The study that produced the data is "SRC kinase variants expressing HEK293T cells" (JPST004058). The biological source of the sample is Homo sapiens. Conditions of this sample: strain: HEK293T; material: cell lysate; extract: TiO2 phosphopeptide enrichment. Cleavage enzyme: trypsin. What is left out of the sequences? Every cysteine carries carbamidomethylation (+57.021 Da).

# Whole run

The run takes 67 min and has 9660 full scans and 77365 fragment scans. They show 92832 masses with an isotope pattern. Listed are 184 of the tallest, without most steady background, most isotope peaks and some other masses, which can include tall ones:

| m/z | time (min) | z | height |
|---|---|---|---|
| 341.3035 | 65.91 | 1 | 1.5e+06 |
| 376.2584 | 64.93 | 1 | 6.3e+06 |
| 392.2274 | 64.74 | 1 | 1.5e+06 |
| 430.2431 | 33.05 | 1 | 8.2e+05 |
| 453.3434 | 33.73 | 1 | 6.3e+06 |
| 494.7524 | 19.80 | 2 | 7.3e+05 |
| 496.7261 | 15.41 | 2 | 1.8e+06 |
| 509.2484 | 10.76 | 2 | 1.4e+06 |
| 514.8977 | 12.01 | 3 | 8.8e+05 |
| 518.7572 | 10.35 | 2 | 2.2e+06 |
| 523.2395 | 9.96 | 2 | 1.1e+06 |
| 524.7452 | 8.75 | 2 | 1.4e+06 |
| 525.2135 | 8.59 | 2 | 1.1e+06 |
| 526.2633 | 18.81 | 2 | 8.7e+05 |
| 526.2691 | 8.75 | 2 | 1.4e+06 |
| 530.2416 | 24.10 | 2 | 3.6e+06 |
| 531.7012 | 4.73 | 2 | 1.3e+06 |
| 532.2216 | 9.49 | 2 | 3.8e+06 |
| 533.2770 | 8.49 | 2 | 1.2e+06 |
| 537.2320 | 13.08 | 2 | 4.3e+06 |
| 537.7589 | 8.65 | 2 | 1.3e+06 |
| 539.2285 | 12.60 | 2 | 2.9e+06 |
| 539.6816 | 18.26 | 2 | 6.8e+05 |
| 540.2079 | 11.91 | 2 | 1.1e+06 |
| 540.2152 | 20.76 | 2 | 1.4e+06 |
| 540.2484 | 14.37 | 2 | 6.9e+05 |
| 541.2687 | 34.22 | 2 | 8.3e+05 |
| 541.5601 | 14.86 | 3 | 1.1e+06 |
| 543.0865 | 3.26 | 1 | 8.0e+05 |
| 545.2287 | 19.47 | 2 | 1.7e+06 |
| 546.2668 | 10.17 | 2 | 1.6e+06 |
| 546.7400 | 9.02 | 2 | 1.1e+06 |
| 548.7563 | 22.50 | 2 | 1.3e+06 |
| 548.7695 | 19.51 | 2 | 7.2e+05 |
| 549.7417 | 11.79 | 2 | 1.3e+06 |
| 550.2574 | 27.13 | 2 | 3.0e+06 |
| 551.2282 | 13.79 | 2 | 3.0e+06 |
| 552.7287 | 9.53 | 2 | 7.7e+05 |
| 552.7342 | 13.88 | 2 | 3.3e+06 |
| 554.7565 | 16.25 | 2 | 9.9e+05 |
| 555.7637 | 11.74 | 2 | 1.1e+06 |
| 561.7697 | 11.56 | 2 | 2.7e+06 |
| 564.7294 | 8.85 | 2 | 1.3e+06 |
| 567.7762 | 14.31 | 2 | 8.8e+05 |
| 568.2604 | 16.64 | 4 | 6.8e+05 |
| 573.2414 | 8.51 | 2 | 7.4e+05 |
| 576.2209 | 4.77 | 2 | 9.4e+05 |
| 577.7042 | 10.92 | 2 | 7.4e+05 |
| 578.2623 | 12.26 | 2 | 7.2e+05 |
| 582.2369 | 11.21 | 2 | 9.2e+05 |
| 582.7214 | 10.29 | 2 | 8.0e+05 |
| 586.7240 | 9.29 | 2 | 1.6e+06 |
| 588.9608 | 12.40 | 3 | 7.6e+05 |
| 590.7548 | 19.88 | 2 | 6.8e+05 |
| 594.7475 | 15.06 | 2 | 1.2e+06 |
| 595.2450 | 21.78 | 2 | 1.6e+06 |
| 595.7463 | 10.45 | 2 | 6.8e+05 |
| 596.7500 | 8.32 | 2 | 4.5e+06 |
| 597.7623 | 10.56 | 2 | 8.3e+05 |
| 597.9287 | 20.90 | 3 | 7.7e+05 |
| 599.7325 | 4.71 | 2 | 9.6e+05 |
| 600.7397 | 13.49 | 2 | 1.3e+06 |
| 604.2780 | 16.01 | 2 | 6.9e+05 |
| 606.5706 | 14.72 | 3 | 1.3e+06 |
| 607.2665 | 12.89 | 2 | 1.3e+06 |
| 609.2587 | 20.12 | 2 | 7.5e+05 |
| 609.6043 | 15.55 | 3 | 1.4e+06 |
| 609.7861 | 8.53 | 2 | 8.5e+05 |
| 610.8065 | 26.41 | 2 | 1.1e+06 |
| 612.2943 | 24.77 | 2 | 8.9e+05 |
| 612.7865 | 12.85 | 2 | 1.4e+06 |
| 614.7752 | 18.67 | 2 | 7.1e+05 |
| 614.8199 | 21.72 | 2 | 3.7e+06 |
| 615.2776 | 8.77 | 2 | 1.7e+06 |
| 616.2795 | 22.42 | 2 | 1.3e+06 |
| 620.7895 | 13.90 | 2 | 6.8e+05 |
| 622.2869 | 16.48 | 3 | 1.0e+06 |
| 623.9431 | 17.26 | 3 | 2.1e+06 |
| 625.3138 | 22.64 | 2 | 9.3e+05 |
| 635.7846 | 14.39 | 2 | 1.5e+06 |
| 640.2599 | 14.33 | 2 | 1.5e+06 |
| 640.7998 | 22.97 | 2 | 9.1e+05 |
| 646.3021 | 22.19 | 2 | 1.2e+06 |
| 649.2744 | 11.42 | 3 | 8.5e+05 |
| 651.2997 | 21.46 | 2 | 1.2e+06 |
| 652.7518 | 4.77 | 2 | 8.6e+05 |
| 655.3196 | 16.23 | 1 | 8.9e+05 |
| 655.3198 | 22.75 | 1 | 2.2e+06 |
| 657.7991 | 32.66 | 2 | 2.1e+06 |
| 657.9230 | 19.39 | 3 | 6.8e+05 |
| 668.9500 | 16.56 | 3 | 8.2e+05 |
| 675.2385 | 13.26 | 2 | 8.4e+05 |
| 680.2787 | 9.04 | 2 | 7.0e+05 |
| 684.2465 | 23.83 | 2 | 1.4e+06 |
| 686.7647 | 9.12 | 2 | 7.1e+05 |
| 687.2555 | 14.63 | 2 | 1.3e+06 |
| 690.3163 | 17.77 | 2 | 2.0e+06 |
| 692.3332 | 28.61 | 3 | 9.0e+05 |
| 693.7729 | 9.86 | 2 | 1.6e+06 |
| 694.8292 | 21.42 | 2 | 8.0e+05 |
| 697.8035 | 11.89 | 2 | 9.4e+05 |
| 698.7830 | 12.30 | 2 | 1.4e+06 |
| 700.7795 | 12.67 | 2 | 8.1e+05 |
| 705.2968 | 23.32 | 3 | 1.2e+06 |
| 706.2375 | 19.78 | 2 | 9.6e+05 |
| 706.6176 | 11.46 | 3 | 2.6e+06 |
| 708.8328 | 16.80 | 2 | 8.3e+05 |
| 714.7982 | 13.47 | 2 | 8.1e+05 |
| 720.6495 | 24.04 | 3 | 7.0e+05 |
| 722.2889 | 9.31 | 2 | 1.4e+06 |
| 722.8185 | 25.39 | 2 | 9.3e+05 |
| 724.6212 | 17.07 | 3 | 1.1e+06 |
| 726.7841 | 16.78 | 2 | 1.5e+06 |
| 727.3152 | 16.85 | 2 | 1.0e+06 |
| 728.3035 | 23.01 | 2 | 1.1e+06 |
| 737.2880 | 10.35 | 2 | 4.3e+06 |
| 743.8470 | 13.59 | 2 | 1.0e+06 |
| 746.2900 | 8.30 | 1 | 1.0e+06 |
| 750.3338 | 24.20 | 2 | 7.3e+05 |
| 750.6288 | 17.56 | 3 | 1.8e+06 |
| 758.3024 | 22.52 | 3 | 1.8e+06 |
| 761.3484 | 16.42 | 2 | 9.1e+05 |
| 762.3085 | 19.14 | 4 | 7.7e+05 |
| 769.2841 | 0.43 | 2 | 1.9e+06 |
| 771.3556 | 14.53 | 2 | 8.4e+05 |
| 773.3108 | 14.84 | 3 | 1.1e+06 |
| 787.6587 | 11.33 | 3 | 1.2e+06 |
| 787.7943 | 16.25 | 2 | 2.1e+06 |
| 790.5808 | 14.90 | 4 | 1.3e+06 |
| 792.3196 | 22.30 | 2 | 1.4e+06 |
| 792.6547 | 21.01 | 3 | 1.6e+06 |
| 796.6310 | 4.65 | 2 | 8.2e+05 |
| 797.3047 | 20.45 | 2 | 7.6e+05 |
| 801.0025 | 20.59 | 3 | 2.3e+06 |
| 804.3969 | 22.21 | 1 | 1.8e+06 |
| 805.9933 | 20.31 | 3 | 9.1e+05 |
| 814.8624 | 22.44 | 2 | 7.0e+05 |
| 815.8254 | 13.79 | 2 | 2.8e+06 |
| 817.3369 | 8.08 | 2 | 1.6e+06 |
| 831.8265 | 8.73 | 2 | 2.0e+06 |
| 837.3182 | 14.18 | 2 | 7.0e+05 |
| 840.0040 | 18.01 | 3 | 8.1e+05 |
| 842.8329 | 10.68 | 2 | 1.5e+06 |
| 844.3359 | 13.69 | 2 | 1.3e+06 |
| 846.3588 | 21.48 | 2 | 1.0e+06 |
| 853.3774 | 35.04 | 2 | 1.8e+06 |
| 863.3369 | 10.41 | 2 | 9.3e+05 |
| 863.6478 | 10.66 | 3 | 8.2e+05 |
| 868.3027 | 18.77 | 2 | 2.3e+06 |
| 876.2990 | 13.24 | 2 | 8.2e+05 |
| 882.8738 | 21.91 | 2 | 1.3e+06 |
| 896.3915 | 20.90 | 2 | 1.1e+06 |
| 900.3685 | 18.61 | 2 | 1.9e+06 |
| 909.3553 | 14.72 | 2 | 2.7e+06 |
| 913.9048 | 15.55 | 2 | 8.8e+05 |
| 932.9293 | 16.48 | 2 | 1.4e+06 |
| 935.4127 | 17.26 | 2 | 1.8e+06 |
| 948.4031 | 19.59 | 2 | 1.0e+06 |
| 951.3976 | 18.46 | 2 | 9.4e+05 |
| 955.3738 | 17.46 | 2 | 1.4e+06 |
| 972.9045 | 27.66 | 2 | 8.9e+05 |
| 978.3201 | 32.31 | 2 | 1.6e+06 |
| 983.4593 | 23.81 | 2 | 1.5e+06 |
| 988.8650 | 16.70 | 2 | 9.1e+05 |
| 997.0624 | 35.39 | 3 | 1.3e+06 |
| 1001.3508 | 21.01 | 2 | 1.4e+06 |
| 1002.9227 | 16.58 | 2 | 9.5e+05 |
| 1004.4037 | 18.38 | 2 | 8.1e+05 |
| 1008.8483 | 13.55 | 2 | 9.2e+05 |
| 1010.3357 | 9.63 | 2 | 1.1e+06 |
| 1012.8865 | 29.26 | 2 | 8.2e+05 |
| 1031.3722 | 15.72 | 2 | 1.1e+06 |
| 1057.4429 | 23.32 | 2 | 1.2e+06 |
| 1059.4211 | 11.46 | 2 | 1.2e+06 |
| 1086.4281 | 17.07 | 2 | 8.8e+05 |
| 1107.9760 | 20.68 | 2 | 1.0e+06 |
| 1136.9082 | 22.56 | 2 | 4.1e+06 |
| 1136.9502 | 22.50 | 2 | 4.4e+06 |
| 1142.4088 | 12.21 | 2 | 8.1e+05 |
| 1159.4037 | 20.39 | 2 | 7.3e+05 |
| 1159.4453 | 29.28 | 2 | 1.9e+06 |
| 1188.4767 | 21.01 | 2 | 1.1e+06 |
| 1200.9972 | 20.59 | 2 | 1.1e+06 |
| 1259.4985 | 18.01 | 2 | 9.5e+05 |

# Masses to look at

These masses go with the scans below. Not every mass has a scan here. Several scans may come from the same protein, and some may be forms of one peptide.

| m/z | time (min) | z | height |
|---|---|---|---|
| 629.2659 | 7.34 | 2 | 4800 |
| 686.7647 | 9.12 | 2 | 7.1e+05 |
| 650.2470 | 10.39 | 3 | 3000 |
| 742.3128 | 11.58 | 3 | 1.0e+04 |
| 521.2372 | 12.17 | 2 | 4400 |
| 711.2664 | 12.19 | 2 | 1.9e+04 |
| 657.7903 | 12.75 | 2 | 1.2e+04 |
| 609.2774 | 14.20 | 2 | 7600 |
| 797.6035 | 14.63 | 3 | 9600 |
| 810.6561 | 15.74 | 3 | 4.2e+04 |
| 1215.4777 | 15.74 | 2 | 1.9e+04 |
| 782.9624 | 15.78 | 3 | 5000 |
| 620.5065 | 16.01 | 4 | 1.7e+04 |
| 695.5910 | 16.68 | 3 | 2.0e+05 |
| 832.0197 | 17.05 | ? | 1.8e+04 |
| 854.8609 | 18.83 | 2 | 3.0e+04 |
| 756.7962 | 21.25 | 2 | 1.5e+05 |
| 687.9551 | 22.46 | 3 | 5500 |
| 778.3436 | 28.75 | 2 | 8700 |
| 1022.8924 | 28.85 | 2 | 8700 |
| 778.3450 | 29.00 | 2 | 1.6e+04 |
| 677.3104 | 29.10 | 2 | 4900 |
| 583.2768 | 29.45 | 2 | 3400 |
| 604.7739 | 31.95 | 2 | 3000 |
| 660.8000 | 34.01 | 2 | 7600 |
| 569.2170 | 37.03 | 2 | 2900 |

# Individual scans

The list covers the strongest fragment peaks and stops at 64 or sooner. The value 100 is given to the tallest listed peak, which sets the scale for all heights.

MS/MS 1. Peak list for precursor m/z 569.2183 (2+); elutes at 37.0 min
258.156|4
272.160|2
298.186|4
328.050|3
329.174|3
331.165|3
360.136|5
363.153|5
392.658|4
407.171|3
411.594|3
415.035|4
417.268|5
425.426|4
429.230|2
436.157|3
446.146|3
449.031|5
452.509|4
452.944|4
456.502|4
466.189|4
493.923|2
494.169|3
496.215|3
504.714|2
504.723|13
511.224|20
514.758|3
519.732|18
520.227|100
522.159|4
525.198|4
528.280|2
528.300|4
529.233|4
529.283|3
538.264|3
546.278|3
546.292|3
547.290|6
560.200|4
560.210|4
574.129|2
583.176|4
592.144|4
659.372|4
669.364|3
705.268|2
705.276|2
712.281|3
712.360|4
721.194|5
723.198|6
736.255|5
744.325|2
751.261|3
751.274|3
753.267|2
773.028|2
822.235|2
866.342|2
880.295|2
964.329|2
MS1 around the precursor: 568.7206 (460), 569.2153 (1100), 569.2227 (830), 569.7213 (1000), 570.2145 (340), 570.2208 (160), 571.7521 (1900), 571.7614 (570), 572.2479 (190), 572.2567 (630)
Annotation: 546.292 [y4+]; 880.295 [y6+]; 258.156 [b2+]; 592.144 [b4+]; 721.194 [b5+]; 528.280 [y4-H2O+]; 494.169 [b4-H3PO4+]; 520.227 [prec-H3PO4++]; 560.210 [prec-H2O++]
Rank 1: RTS[Phospho]S[Phospho]EELR
Certainty: 65%
Not ruled out: RT[Phospho]SS[Phospho]EELR, 5%
These differ only in where the modification sits.

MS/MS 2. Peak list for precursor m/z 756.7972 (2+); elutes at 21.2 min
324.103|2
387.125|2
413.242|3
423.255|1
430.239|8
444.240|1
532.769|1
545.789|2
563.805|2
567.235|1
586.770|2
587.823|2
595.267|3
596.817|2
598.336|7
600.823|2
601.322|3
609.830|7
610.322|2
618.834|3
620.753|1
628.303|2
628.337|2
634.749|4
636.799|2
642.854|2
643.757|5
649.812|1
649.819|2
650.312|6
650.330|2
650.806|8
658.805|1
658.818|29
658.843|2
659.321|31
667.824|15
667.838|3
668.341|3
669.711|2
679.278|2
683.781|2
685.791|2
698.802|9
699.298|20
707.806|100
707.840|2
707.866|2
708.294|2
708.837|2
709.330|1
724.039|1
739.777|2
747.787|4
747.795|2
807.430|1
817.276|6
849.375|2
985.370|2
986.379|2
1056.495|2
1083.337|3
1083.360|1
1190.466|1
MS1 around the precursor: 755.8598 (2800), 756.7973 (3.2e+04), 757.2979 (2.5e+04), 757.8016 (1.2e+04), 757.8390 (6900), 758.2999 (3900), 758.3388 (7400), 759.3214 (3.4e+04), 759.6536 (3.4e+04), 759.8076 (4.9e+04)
Annotation: 430.239 [y3+]; 598.336 [y5+]; 324.103 [b2+]; 567.235 [b4+]; 1083.337 [b8+]; 817.276 [b6-H3PO4+]; 985.370 [b8-H3PO4+]; 634.749 [b10-H3PO4++]; 707.806 [prec-H3PO4++]; 747.787 [prec-H2O++]; 986.379 [b8-H3PO4+ isotope]
Rank 1: S[Phospho]RSRT[Phospho]S[Phospho]PAPWK
Certainty: 30%
Not ruled out: S[Phospho]RS[Phospho]RTS[Phospho]PAPWK, 15%; SRS[Phospho]RT[Phospho]S[Phospho]PAPWK, 5%
These differ only in where the modification sits.

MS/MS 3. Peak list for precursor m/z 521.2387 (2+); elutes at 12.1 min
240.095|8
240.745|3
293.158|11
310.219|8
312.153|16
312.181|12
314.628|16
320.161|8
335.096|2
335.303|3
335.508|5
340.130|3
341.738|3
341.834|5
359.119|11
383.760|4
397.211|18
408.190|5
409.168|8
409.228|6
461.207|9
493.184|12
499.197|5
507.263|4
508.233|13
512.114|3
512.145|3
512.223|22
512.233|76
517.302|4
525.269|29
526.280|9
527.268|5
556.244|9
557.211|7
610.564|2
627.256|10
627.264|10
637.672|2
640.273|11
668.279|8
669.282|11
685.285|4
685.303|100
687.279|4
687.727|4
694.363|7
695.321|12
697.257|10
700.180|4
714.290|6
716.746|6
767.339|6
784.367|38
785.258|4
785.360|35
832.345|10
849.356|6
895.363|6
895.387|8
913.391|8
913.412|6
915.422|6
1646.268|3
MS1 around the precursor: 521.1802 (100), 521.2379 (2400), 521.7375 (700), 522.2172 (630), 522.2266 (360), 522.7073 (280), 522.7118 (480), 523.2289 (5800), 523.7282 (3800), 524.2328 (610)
Annotation: 397.211 [y3+]; 525.269 [y4+]; 685.303 [y5+]; 784.367 [y6+]; 913.412 [y7+]; 895.363 [b7+]; 507.263 [y4-H2O+]; 508.233 [y4-NH3+]; 668.279 [y5-NH3+]; 767.339 [y6-NH3+]; 895.387 [y7-H2O+]; 240.095 [b2-H2O+]; 499.197 [b4-H2O+]; 627.256 [b5-H2O+]; 714.290 [b6-H2O+]; 512.233 [prec-H2O++]
Rank 1: QEVCQSYK
Certainty: 99%

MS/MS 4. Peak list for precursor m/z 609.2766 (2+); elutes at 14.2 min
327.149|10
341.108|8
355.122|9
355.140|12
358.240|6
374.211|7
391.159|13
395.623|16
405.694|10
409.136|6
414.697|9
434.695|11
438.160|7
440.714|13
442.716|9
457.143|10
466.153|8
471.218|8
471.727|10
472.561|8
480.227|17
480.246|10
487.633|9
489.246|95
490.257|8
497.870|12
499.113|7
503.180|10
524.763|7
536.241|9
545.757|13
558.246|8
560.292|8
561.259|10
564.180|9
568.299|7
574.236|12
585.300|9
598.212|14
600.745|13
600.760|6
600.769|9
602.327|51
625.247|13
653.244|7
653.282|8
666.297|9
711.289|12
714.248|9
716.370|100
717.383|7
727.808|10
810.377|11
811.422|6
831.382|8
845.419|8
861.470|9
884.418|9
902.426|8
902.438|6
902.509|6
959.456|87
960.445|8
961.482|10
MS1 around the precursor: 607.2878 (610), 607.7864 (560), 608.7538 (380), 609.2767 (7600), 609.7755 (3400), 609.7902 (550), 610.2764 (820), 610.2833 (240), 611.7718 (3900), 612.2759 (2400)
Annotation: 374.211 [y3+]; 489.246 [y4+]; 602.327 [y5+]; 716.370 [y6+]; 845.419 [y7+]; 902.438 [y8+]; 959.456 [y9+]; 480.227 [y9++]; 585.300 [y5-NH3+]; 414.697 [y7-NH3++]; 884.418 [y8-H2O+]; 442.716 [y8-H2O++]; 471.218 [y9-H2O++]; 471.727 [y9-NH3++]; 536.241 [y10-NH3++]; 355.122 [b4-H2O+]; 598.212 [b6-H2O+]; 711.289 [b7-H2O+]; 600.760 [prec-NH3++]
Rank 1: EEGGENLDQAR
Certainty: 99%

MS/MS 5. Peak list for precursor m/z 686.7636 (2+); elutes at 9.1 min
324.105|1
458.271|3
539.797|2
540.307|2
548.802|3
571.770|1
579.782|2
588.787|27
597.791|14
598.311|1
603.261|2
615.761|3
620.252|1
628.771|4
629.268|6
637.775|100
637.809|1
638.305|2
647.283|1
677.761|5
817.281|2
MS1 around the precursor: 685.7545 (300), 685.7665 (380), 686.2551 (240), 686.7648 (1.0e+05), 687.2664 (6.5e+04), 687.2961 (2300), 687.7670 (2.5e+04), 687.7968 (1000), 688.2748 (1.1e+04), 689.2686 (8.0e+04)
Annotation: 458.271 [y4+]; 603.261 [y9++]; 324.105 [b2+]; 817.281 [b6-H3PO4+]; 637.775 [prec-H3PO4++]; 677.761 [prec-H2O++]
Rank 1: S[Phospho]RS[Phospho]RTS[Phospho]PVSR
Certainty: 35%
Not ruled out: S[Phospho]RSRT[Phospho]S[Phospho]PVSR, 10%
These differ only in where the modification sits.

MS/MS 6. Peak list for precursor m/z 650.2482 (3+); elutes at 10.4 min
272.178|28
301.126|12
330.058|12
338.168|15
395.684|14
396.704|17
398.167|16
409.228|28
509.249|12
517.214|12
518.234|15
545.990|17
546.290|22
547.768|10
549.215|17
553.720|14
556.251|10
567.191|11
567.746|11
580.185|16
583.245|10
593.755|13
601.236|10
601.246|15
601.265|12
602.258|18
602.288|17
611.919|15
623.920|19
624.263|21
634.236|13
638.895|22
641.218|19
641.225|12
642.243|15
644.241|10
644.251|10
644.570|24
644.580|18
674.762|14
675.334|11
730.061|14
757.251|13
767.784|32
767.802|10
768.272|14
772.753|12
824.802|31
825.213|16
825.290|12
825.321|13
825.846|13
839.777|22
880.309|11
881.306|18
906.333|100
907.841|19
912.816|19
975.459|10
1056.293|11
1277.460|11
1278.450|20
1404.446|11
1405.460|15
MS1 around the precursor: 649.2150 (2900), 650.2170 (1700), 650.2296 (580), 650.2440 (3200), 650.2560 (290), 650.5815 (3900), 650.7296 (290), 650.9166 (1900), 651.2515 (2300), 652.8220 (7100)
Annotation: 409.228 [y3+]; 546.290 [y4+]; 675.334 [y5+]; 338.168 [y5++]; 395.684 [y6++]; 1277.460 [y9+]; 674.762 [y10++]; 767.784 [y12++]; 824.802 [y13++]; 906.333 [y14++]; 301.126 [b2+]; 601.236 [b5+]; 580.185 [b9++]; 644.241 [prec-H2O+++]; 644.570 [prec-NH3+++]; 644.580 [prec-H2O+++ isotope]
Rank 1: HYNGEAY[Phospho]EDDEHHPR
Certainty: 99%

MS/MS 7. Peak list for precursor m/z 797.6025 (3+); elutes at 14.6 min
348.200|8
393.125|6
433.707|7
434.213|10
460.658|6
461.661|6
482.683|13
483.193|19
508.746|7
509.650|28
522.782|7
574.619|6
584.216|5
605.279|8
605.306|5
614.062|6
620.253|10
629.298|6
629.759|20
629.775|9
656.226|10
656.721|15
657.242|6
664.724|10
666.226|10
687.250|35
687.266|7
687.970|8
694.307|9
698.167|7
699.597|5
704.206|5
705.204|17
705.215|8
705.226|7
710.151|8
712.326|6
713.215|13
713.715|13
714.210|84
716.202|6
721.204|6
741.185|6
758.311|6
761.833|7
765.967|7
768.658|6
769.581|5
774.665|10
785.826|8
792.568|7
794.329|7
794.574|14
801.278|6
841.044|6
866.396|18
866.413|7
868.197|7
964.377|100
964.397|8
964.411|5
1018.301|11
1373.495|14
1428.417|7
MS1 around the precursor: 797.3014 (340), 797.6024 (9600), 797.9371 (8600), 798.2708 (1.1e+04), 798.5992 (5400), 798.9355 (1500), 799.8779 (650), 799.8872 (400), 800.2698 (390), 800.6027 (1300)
Annotation: no ion series assigned
Rank 1: unknown

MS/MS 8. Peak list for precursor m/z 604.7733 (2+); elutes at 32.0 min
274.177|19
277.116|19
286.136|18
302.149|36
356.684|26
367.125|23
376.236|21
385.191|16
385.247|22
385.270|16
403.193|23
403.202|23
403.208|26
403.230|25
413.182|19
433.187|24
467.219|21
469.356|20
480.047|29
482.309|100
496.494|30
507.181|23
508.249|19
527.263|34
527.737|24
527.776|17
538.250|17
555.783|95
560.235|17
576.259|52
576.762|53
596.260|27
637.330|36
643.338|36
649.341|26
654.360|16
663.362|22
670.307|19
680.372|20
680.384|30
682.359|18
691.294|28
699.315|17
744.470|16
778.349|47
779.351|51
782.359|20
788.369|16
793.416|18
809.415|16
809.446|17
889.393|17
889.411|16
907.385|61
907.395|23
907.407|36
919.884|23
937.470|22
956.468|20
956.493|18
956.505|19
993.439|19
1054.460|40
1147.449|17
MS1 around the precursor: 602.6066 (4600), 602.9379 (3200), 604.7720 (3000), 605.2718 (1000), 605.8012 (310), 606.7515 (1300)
Annotation: 482.309 [y4+]; 778.349 [y6+]; 907.395 [y7+]; 1054.460 [y8+]; 527.737 [y8++]; 576.259 [y9++]; 302.149 [b3+]; 560.235 [b5+]; 680.372 [y6-H3PO4+]; 809.415 [y7-H3PO4+]; 956.493 [y8-H3PO4+]; 413.182 [b4-H2O+]; 555.783 [prec-H3PO4++]; 596.260 [prec-NH3++]; 507.181 [int(ES[Phospho]PL)]; 576.762 [y9++ isotope]
Rank 1: GPFEES[Phospho]PLPR
Certainty: 99%

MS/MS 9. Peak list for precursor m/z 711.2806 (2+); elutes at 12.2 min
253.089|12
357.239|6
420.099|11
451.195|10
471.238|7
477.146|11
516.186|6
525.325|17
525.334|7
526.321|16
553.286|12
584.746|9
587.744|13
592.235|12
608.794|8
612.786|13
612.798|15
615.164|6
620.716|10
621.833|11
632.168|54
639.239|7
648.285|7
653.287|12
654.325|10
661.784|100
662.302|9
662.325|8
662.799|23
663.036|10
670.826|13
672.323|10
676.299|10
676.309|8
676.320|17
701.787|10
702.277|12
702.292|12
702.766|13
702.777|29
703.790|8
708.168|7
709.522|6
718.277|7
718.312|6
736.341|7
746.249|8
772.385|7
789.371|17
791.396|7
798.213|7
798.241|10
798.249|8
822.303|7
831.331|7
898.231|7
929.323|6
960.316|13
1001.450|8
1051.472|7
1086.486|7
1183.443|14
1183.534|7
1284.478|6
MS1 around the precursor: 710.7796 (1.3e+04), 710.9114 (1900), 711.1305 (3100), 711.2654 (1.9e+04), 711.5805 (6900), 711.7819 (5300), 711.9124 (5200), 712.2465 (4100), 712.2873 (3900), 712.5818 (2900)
Annotation: 676.309 [y6+]; 1183.443 [y10+]; 1284.478 [y11+]; 451.195 [b4+]; 746.249 [b6+]; 516.186 [b9++]; 702.277 [prec-H2O++]; 702.766 [prec-NH3++]
Rank 1: HTPDQS[Phospho]PGMESR
Certainty: 90%

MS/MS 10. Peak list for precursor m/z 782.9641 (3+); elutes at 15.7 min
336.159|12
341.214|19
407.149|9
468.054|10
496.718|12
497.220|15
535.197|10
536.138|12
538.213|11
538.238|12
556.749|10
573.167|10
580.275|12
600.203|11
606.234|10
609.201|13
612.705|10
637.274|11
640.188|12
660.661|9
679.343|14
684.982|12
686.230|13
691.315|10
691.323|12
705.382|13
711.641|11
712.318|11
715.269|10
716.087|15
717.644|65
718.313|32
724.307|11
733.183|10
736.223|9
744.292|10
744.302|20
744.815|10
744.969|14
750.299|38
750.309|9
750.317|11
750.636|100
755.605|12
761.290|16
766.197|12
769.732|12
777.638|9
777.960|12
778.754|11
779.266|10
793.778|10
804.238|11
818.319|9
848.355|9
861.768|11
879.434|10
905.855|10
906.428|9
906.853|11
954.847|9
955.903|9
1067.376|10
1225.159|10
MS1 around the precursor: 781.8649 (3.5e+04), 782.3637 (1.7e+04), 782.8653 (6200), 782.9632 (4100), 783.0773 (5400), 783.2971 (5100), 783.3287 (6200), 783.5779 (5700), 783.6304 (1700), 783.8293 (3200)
Annotation: no ion series assigned
Rank 1: no confident match

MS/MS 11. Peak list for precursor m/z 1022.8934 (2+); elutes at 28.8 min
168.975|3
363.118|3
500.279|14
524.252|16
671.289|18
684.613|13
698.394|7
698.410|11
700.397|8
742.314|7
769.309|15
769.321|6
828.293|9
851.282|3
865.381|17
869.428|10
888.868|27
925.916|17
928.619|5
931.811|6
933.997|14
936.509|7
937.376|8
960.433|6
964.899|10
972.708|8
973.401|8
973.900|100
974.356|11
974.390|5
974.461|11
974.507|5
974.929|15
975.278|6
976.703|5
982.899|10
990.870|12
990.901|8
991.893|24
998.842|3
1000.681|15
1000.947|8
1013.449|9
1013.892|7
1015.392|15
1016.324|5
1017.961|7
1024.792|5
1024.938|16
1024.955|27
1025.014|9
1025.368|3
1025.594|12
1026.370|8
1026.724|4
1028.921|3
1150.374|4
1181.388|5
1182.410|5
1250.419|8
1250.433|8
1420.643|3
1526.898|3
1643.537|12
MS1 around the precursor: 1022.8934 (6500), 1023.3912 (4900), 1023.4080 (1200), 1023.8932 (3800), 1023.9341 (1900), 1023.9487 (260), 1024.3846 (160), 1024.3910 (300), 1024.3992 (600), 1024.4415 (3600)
Annotation: 500.279 [y4+]; 698.394 [y6+]; 865.381 [y7+]; 769.309 [b6+]; 1016.324 [b8-NH3+]; 973.900 [prec-H3PO4++]; 1013.892 [prec-H2O++]
Rank 1: MSCFSRPS[Phospho]M[Oxidation]S[Phospho]PTPLDR
Certainty: 50%
Not ruled out: MSCFSRPSM[Oxidation]S[Phospho]PT[Phospho]PLDR, 10%; MSCFSRPS[Phospho]M[Oxidation]SPT[Phospho]PLDR, 10%; M[Oxidation]SCFSRPS[Phospho]MS[Phospho]PTPLDR, 5%
These differ only in where the modification sits.

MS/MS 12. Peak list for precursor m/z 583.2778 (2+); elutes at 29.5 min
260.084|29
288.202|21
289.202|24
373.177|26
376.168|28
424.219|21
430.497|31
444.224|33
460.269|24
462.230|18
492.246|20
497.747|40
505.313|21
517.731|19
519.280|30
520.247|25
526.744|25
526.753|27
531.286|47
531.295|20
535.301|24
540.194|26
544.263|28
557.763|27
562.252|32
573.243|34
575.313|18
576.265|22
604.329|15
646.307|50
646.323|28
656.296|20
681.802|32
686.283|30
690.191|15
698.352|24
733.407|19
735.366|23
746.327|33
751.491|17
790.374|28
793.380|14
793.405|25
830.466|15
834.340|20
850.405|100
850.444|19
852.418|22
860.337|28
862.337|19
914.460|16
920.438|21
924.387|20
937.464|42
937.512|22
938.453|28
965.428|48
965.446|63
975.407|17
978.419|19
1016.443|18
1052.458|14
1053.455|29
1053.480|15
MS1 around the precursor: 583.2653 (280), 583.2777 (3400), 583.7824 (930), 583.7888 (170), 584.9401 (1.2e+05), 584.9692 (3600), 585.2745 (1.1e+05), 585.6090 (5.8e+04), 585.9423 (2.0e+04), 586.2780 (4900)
Annotation: 288.202 [y2+]; 793.380 [y7+]; 850.405 [y8+]; 965.428 [y9+]; 1052.458 [y10+]; 526.744 [y10++]; 373.177 [b4+]; 517.731 [y10-H2O++]; 860.337 [b9-H2O+]
Rank 1: LSDGDMTSALR
Certainty: 60%

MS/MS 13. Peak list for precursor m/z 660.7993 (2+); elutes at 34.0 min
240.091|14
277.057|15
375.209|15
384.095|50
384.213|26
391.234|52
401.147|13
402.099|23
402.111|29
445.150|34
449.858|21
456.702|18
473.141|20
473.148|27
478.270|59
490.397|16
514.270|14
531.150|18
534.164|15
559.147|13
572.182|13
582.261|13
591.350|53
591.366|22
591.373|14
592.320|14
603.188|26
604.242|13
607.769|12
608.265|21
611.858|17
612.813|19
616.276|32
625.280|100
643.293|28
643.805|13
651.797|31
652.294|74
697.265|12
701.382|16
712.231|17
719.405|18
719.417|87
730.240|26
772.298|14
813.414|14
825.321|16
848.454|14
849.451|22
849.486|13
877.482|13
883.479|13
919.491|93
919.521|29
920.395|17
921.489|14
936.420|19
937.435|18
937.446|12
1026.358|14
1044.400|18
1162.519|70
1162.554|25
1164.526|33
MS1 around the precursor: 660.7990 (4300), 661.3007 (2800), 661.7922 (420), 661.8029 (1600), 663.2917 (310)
Annotation: 391.234 [y3+]; 478.270 [y4+]; 591.350 [y5+]; 719.417 [y6+]; 848.454 [y7+]; 919.491 [y8+]; 1162.519 [y9+]; 625.280 [y10++]; 402.111 [b3+]; 473.141 [b4+]; 730.240 [b6+]; 616.276 [y10-H2O++]; 384.095 [b3-H2O+]; 712.231 [b6-H2O+]; 825.321 [b7-H2O+]; 445.150 [a4+]; 651.797 [prec-H2O++]; 652.294 [prec-NH3++]; 531.150 [int(SY[Phospho]AE)]
Rank 1: ASY[Phospho]AEQLSMLK
Certainty: 99%

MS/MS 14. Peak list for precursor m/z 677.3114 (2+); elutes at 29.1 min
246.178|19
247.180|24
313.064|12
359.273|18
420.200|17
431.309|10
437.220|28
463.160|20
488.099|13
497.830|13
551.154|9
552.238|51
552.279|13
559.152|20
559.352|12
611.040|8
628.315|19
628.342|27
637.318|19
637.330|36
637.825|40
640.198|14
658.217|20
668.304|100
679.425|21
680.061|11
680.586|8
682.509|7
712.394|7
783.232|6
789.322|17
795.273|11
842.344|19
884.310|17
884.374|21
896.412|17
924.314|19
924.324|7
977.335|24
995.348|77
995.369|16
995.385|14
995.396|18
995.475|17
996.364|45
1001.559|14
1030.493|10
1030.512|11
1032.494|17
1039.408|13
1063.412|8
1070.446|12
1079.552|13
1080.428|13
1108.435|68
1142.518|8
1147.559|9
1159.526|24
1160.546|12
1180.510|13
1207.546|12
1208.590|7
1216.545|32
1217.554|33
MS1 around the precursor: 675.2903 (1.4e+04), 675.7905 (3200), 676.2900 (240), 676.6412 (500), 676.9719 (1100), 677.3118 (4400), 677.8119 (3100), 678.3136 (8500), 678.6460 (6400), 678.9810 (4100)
Annotation: 246.178 [y2+]; 559.352 [y5+]; 1030.493 [y8+]; 1159.526 [y9+]; 1216.545 [y10+]; 437.220 [b4+]; 552.238 [b5+]; 795.273 [b6+]; 924.314 [b7+]; 995.348 [b8+]; 1108.435 [b9+]; 1142.518 [y9-NH3+]; 977.335 [b8-H2O+]; 628.315 [prec-H3PO4++]; 668.304 [prec-H2O++]; 1217.554 [y10+ isotope]
Rank 1: HGEIDY[Phospho]EAIVK
Certainty: 99%

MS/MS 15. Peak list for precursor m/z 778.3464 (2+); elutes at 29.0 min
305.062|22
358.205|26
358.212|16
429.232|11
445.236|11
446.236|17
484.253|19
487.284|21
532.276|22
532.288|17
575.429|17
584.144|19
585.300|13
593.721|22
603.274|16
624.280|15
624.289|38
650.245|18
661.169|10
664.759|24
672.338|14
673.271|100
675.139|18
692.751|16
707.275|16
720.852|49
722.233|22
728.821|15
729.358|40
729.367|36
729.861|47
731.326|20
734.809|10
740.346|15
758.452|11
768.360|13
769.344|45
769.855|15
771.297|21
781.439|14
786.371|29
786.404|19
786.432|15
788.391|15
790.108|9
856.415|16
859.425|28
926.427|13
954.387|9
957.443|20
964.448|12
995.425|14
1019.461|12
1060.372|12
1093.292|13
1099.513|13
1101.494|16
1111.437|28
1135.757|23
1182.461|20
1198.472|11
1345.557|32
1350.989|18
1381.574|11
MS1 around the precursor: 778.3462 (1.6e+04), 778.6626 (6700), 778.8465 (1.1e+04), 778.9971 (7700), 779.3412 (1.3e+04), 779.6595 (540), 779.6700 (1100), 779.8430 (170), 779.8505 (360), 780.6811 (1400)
Annotation: 446.236 [y4+]; 786.371 [y7+]; 1111.437 [y10+]; 1198.472 [y11+]; 1345.557 [y12+]; 673.271 [y12++]; 358.212 [b3+]; 532.276 [b5+]; 995.425 [b9+]; 1381.574 [b13+]; 768.360 [y7-H2O+]; 926.427 [y9-H3PO4+]; 624.289 [y12-H3PO4++]; 664.759 [y12-NH3++]; 585.300 [b6-H2O+]; 672.338 [b7-H3PO4+]; 1099.513 [b11-H3PO4+]; 729.358 [prec-H3PO4++]; 769.344 [prec-H2O++]; 729.861 [prec-H3PO4++ isotope]
Rank 1: PLFSSAS[Phospho]PQDSSPR
Certainty: 99%

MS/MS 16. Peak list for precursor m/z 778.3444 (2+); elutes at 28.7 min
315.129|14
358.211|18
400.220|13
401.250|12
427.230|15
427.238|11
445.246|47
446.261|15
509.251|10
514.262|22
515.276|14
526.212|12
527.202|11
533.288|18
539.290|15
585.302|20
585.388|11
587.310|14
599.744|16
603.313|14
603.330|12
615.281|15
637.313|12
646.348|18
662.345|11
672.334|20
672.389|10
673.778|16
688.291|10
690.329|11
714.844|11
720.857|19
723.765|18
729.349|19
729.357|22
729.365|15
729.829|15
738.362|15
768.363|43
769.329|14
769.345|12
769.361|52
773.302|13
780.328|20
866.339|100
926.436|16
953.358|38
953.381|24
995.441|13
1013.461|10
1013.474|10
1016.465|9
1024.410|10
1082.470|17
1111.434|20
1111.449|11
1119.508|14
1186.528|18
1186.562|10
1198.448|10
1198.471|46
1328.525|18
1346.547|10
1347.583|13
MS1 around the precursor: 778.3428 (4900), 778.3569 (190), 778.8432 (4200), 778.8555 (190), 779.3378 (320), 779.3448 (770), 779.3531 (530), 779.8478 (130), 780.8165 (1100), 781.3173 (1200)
Same precursor as scan 15 and at about the same time. A modification may sit on another residue here, which would move the fragments between the two sites. The peaks in common include that scan's b3+, y10+ and y11+.
Annotation: 526.212 [y4+]; 866.339 [y7+]; 953.381 [y8+]; 1024.410 [y9+]; 1111.449 [y10+]; 1198.471 [y11+]; 599.744 [y11++]; 729.829 [y13++]; 358.211 [b3+]; 445.246 [b4+]; 603.313 [b6+]; 768.363 [y7-H3PO4+]; 926.436 [y9-H3PO4+]; 1328.525 [y12-NH3+]; 427.238 [b4-H2O+]; 514.262 [b5-H2O+]; 585.302 [b6-H2O+]; 672.334 [b7-H2O+]; 1013.461 [b10-NH3+]; 1186.528 [b12-H3PO4+]; 729.357 [prec-H3PO4++]; 769.345 [prec-H2O++]
Rank 1: PLFSSASPQDSS[Phospho]PR
Certainty: 70%
Not ruled out: PLFSSASPQDS[Phospho]SPR, 25%
These differ only in where the modification sits.

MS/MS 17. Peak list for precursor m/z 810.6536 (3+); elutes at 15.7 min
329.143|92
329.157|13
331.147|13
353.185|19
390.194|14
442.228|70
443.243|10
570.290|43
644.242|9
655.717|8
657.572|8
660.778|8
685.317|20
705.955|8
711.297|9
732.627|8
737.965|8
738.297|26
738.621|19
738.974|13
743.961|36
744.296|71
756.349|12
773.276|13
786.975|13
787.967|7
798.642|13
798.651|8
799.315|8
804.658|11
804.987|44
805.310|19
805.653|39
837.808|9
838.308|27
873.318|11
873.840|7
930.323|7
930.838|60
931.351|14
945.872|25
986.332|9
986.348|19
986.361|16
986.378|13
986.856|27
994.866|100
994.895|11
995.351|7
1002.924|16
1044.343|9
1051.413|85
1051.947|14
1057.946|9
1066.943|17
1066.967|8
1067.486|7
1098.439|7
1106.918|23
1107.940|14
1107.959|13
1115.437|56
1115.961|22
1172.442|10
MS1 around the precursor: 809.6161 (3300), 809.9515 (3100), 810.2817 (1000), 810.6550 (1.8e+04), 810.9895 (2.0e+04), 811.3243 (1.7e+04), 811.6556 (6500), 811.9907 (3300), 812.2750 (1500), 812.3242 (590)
Annotation: 390.194 [y3+]; 1044.343 [y8+]; 644.242 [y10++]; 773.276 [y12++]; 837.808 [y13++]; 873.318 [y14++]; 930.838 [y15++]; 994.866 [y16++]; 1051.413 [y17++]; 1115.437 [y18++]; 743.961 [y18+++]; 786.975 [y19+++]; 329.143 [b3+]; 442.228 [b4+]; 570.290 [b5+]; 685.317 [b6+]; 756.349 [b7+]; 945.872 [y16-H3PO4++]; 986.348 [y16-NH3++]; 1106.918 [y18-NH3++]; 804.658 [prec-H2O+++]; 804.987 [prec-NH3+++]; 744.296 [y18+++ isotope]; 986.856 [y16-NH3++ isotope]
Rank 1: AEQLQDAEEEKDDS[Phospho]NEEENK
Certainty: 99%

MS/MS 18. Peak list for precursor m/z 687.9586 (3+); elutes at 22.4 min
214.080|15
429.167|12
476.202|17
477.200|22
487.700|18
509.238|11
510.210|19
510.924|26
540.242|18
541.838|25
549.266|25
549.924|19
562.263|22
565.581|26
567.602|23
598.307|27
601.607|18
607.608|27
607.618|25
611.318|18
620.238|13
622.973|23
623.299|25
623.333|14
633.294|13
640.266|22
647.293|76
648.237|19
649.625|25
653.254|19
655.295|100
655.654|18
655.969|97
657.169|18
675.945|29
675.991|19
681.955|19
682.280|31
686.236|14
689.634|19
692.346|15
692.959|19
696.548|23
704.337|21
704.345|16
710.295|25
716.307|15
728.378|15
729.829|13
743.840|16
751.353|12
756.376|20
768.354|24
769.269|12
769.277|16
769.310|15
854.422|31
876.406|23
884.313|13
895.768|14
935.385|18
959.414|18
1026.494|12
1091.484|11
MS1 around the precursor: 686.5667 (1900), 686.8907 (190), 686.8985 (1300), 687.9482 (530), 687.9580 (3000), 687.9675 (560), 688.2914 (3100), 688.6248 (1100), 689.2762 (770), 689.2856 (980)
Annotation: 476.202 [y8++]; 540.242 [y9++]; 647.293 [y11++]; 768.354 [y13++]; 769.277 [b7+]; 884.313 [b8+]; 756.376 [y7-H3PO4+]; 598.307 [y11-H3PO4++]; 214.080 [b3-H3PO4+]; 429.167 [b5-H3PO4+]; 935.385 [b17-H2O++]; 655.295 [prec-H3PO4+++]; 681.955 [prec-H2O+++]; 682.280 [prec-NH3+++]; 648.237 [int(PSAS[Phospho]PQ)]
Rank 1: S[Phospho]GSSQELDVKPSAS[Phospho]PQER
Certainty: 30%
Not ruled out: SGS[Phospho]SQELDVKPSAS[Phospho]PQER, 25%; SGSS[Phospho]QELDVKPSAS[Phospho]PQER, 20%
These differ only in where the modification sits.

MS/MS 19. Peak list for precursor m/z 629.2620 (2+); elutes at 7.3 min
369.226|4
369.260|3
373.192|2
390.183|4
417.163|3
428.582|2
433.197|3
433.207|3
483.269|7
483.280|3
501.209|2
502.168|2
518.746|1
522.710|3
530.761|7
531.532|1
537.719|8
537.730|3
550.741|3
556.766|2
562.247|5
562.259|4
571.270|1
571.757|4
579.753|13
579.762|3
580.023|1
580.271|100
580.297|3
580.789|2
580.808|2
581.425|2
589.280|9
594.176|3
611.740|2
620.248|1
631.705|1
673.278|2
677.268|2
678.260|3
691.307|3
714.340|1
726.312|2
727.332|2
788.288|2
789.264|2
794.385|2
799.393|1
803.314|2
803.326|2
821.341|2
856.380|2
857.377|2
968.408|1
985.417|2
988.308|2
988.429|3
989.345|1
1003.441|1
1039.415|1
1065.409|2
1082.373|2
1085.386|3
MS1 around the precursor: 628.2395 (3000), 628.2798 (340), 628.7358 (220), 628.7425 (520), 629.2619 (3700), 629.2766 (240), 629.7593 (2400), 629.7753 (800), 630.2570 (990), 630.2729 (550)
Annotation: 433.207 [y3+]; 562.247 [y4+]; 677.268 [y5+]; 821.341 [y7+]; 988.308 [y8+]; 803.314 [y7-H2O+]; 483.269 [b5-H3PO4+]; 678.260 [b6-H2O+]; 727.332 [b7-H3PO4+]; 856.380 [b8-H3PO4+]; 985.417 [b9-H3PO4+]; 1065.409 [b9-H2O+]; 580.271 [prec-H3PO4++]; 620.248 [prec-H2O++]
Rank 1: LRS[Phospho]GSDEEER
Certainty: 60%
Not ruled out: LRSGS[Phospho]DEEER, 40%
These differ only in where the modification sits.

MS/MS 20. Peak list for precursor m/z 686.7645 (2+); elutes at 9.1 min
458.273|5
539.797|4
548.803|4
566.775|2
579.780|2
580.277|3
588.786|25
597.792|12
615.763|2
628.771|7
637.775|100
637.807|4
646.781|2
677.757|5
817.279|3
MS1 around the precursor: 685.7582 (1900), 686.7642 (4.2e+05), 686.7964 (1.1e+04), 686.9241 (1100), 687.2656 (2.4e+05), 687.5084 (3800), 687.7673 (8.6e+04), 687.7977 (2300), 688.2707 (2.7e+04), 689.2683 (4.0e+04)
Annotation: 458.273 [y4+]; 817.279 [b6-H3PO4+]; 637.775 [prec-H3PO4++]; 677.757 [prec-H2O++]
Rank 1: S[Phospho]RS[Phospho]RTS[Phospho]PVSR
Certainty: 35%
Not ruled out: S[Phospho]RSRT[Phospho]S[Phospho]PVSR, 10%; SRS[Phospho]RT[Phospho]S[Phospho]PVSR, 10%
These differ only in where the modification sits.

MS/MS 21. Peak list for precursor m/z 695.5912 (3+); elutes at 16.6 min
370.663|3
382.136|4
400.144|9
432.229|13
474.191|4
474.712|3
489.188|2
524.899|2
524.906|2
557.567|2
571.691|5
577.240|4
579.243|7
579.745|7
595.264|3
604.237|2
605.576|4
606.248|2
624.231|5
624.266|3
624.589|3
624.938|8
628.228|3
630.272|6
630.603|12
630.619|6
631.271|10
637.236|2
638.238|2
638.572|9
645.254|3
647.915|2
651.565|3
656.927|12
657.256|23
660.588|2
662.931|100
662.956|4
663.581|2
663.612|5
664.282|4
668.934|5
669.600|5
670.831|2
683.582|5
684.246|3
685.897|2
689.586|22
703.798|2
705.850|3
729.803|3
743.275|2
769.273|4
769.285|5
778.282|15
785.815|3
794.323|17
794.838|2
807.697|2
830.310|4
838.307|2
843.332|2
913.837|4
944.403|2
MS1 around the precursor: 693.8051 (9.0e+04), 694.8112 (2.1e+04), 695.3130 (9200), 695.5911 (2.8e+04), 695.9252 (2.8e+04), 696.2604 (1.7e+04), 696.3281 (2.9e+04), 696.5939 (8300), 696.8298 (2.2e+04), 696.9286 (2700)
Annotation: 432.229 [y4+]; 743.275 [y7+]; 830.310 [y8+]; 624.231 [y11++]; 794.323 [y14++]; 638.238 [y17+++]; 838.307 [b8+]; 571.691 [b10++]; 628.228 [b11++]; 785.815 [y14-NH3++]; 400.144 [b5-H3PO4+]; 579.243 [b11-H3PO4++]; 778.282 [b15-H3PO4++]; 662.931 [prec-H3PO4+++]; 689.586 [prec-H2O+++]; 645.254 [int(PSRHS[Phospho])]; 579.745 [b11-H3PO4++ isotope]
Rank 1: DGSGT[Phospho]PSRHS[Phospho]LSGSS[Phospho]PGMK
Certainty: 35%
Not ruled out: DGS[Phospho]GTPSRHS[Phospho]LSGSS[Phospho]PGMK, 20%
These differ only in where the modification sits.

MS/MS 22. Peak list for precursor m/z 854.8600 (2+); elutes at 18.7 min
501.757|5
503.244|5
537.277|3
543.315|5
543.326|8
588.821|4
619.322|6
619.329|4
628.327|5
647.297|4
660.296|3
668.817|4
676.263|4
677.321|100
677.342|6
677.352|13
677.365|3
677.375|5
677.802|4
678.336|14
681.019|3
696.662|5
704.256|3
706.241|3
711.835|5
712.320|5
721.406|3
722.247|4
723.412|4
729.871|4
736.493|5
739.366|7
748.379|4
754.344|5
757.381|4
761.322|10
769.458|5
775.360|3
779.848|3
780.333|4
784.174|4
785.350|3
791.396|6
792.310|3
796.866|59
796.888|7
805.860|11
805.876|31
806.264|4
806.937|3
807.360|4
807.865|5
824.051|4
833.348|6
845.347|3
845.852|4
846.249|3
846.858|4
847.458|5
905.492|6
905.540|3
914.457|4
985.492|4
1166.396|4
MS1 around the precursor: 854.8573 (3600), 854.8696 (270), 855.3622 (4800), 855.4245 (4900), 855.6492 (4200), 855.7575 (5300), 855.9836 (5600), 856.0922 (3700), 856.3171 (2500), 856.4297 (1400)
Annotation: 543.326 [y5+]; 905.492 [y8+]; 677.321 [y12++]; 1166.396 [b10+]; 628.327 [y12-H3PO4++]; 668.817 [y12-NH3++]; 711.835 [y13-H3PO4++]; 706.241 [b7-H3PO4+]; 805.876 [prec-H3PO4++]; 845.852 [prec-H2O++]
Rank 1: TSS[Phospho]PPSS[Phospho]PQHSPALR
Certainty: 65%
Not ruled out: TSS[Phospho]PPS[Phospho]SPQHSPALR, 20%
These differ only in where the modification sits.

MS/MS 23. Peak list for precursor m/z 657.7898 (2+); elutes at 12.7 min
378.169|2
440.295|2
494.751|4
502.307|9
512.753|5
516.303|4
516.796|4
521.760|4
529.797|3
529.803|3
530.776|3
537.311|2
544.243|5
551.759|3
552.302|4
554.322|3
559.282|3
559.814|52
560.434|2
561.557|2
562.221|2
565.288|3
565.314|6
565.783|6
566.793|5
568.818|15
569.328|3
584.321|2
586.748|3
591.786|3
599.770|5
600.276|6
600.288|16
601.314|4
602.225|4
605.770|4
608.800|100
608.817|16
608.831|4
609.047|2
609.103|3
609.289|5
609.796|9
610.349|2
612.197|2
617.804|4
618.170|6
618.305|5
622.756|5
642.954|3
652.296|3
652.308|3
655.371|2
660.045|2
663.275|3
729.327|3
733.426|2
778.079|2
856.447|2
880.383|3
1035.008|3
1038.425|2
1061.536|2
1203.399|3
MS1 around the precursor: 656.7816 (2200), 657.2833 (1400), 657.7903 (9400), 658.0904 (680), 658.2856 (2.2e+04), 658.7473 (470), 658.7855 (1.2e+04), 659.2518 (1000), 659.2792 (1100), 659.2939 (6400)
Annotation: 652.296 [y5+]; 600.276 [y9++]; 663.275 [b5+]; 554.322 [y5-H3PO4+]; 494.751 [y8-H3PO4++]; 565.314 [b5-H3PO4+]; 562.221 [b9-NH3++]; 608.800 [prec-H3PO4++]
Rank 1: DIPRT[Phospho]PS[Phospho]RGR
Certainty: 90%

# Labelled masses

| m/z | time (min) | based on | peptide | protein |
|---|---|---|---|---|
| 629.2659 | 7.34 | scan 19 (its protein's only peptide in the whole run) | LRS[Phospho]GSDEEER (site uncertain) | ZFYVE28 (rests on one peptide) |
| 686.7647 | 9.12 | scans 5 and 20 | S[Phospho]RS[Phospho]RTS[Phospho]PVSR (only a guess) | SRRM2, if the peptide is right |
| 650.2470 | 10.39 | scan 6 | HYNGEAY[Phospho]EDDEHHPR | DNAJA1 |
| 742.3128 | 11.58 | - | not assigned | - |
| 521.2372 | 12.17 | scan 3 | QEVCQSYK | ANXA6 |
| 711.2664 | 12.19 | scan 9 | HTPDQS[Phospho]PGMESR | GPRIN1 |
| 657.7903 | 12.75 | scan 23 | DIPRT[Phospho]PS[Phospho]RGR | SRRM2 |
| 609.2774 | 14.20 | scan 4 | EEGGENLDQAR | ANXA6 |
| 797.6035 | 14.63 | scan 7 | not assigned | - |
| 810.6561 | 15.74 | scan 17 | AEQLQDAEEEKDDS[Phospho]NEEENK | TMX4 |
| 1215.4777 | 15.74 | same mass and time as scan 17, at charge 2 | AEQLQDAEEEKDDS[Phospho]NEEENK | TMX4 |
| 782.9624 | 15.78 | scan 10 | not assigned | - |
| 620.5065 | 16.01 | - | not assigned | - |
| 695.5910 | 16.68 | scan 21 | DGSGT[Phospho]PSRHS[Phospho]LSGSS[Phospho]PGMK (only a guess) | SRRM2, if the peptide is right |
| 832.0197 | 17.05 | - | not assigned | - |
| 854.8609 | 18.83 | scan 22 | TSS[Phospho]PPSS[Phospho]PQHSPALR (uncertain) | PRDM2, if the peptide is right |
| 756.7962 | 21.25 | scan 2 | S[Phospho]RSRT[Phospho]S[Phospho]PAPWK (only a guess) | SRRM2, if the peptide is right |
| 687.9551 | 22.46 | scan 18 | S[Phospho]GSSQELDVKPSAS[Phospho]PQER (only a guess) | SRRM2, if the peptide is right |
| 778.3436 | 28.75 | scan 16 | PLFSSASPQDSS[Phospho]PR (site uncertain) | NFIB |
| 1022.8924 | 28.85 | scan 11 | MSCFSRPS[Phospho]M[Oxidation]S[Phospho]PTPLDR (uncertain) | SRRM2, if the peptide is right |
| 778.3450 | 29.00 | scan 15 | PLFSSAS[Phospho]PQDSSPR | NFIB |
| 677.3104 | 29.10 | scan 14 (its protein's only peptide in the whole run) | HGEIDY[Phospho]EAIVK | PSMC6 (rests on one peptide) |
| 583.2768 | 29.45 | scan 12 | LSDGDMTSALR (uncertain) | ATRIP, if the peptide is right |
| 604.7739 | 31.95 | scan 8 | GPFEES[Phospho]PLPR | ENTREP3 |
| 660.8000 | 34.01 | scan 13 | ASY[Phospho]AEQLSMLK | NUMA1 |
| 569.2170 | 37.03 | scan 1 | RTS[Phospho]S[Phospho]EELR (uncertain) | SLAIN2, if the peptide is right |

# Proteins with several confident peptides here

- Scans 3 and 4: 2 peptides of Annexin A6 (ANXA6, P08133). These scans cover residues 56-63 and 510-520 of its 673 residues.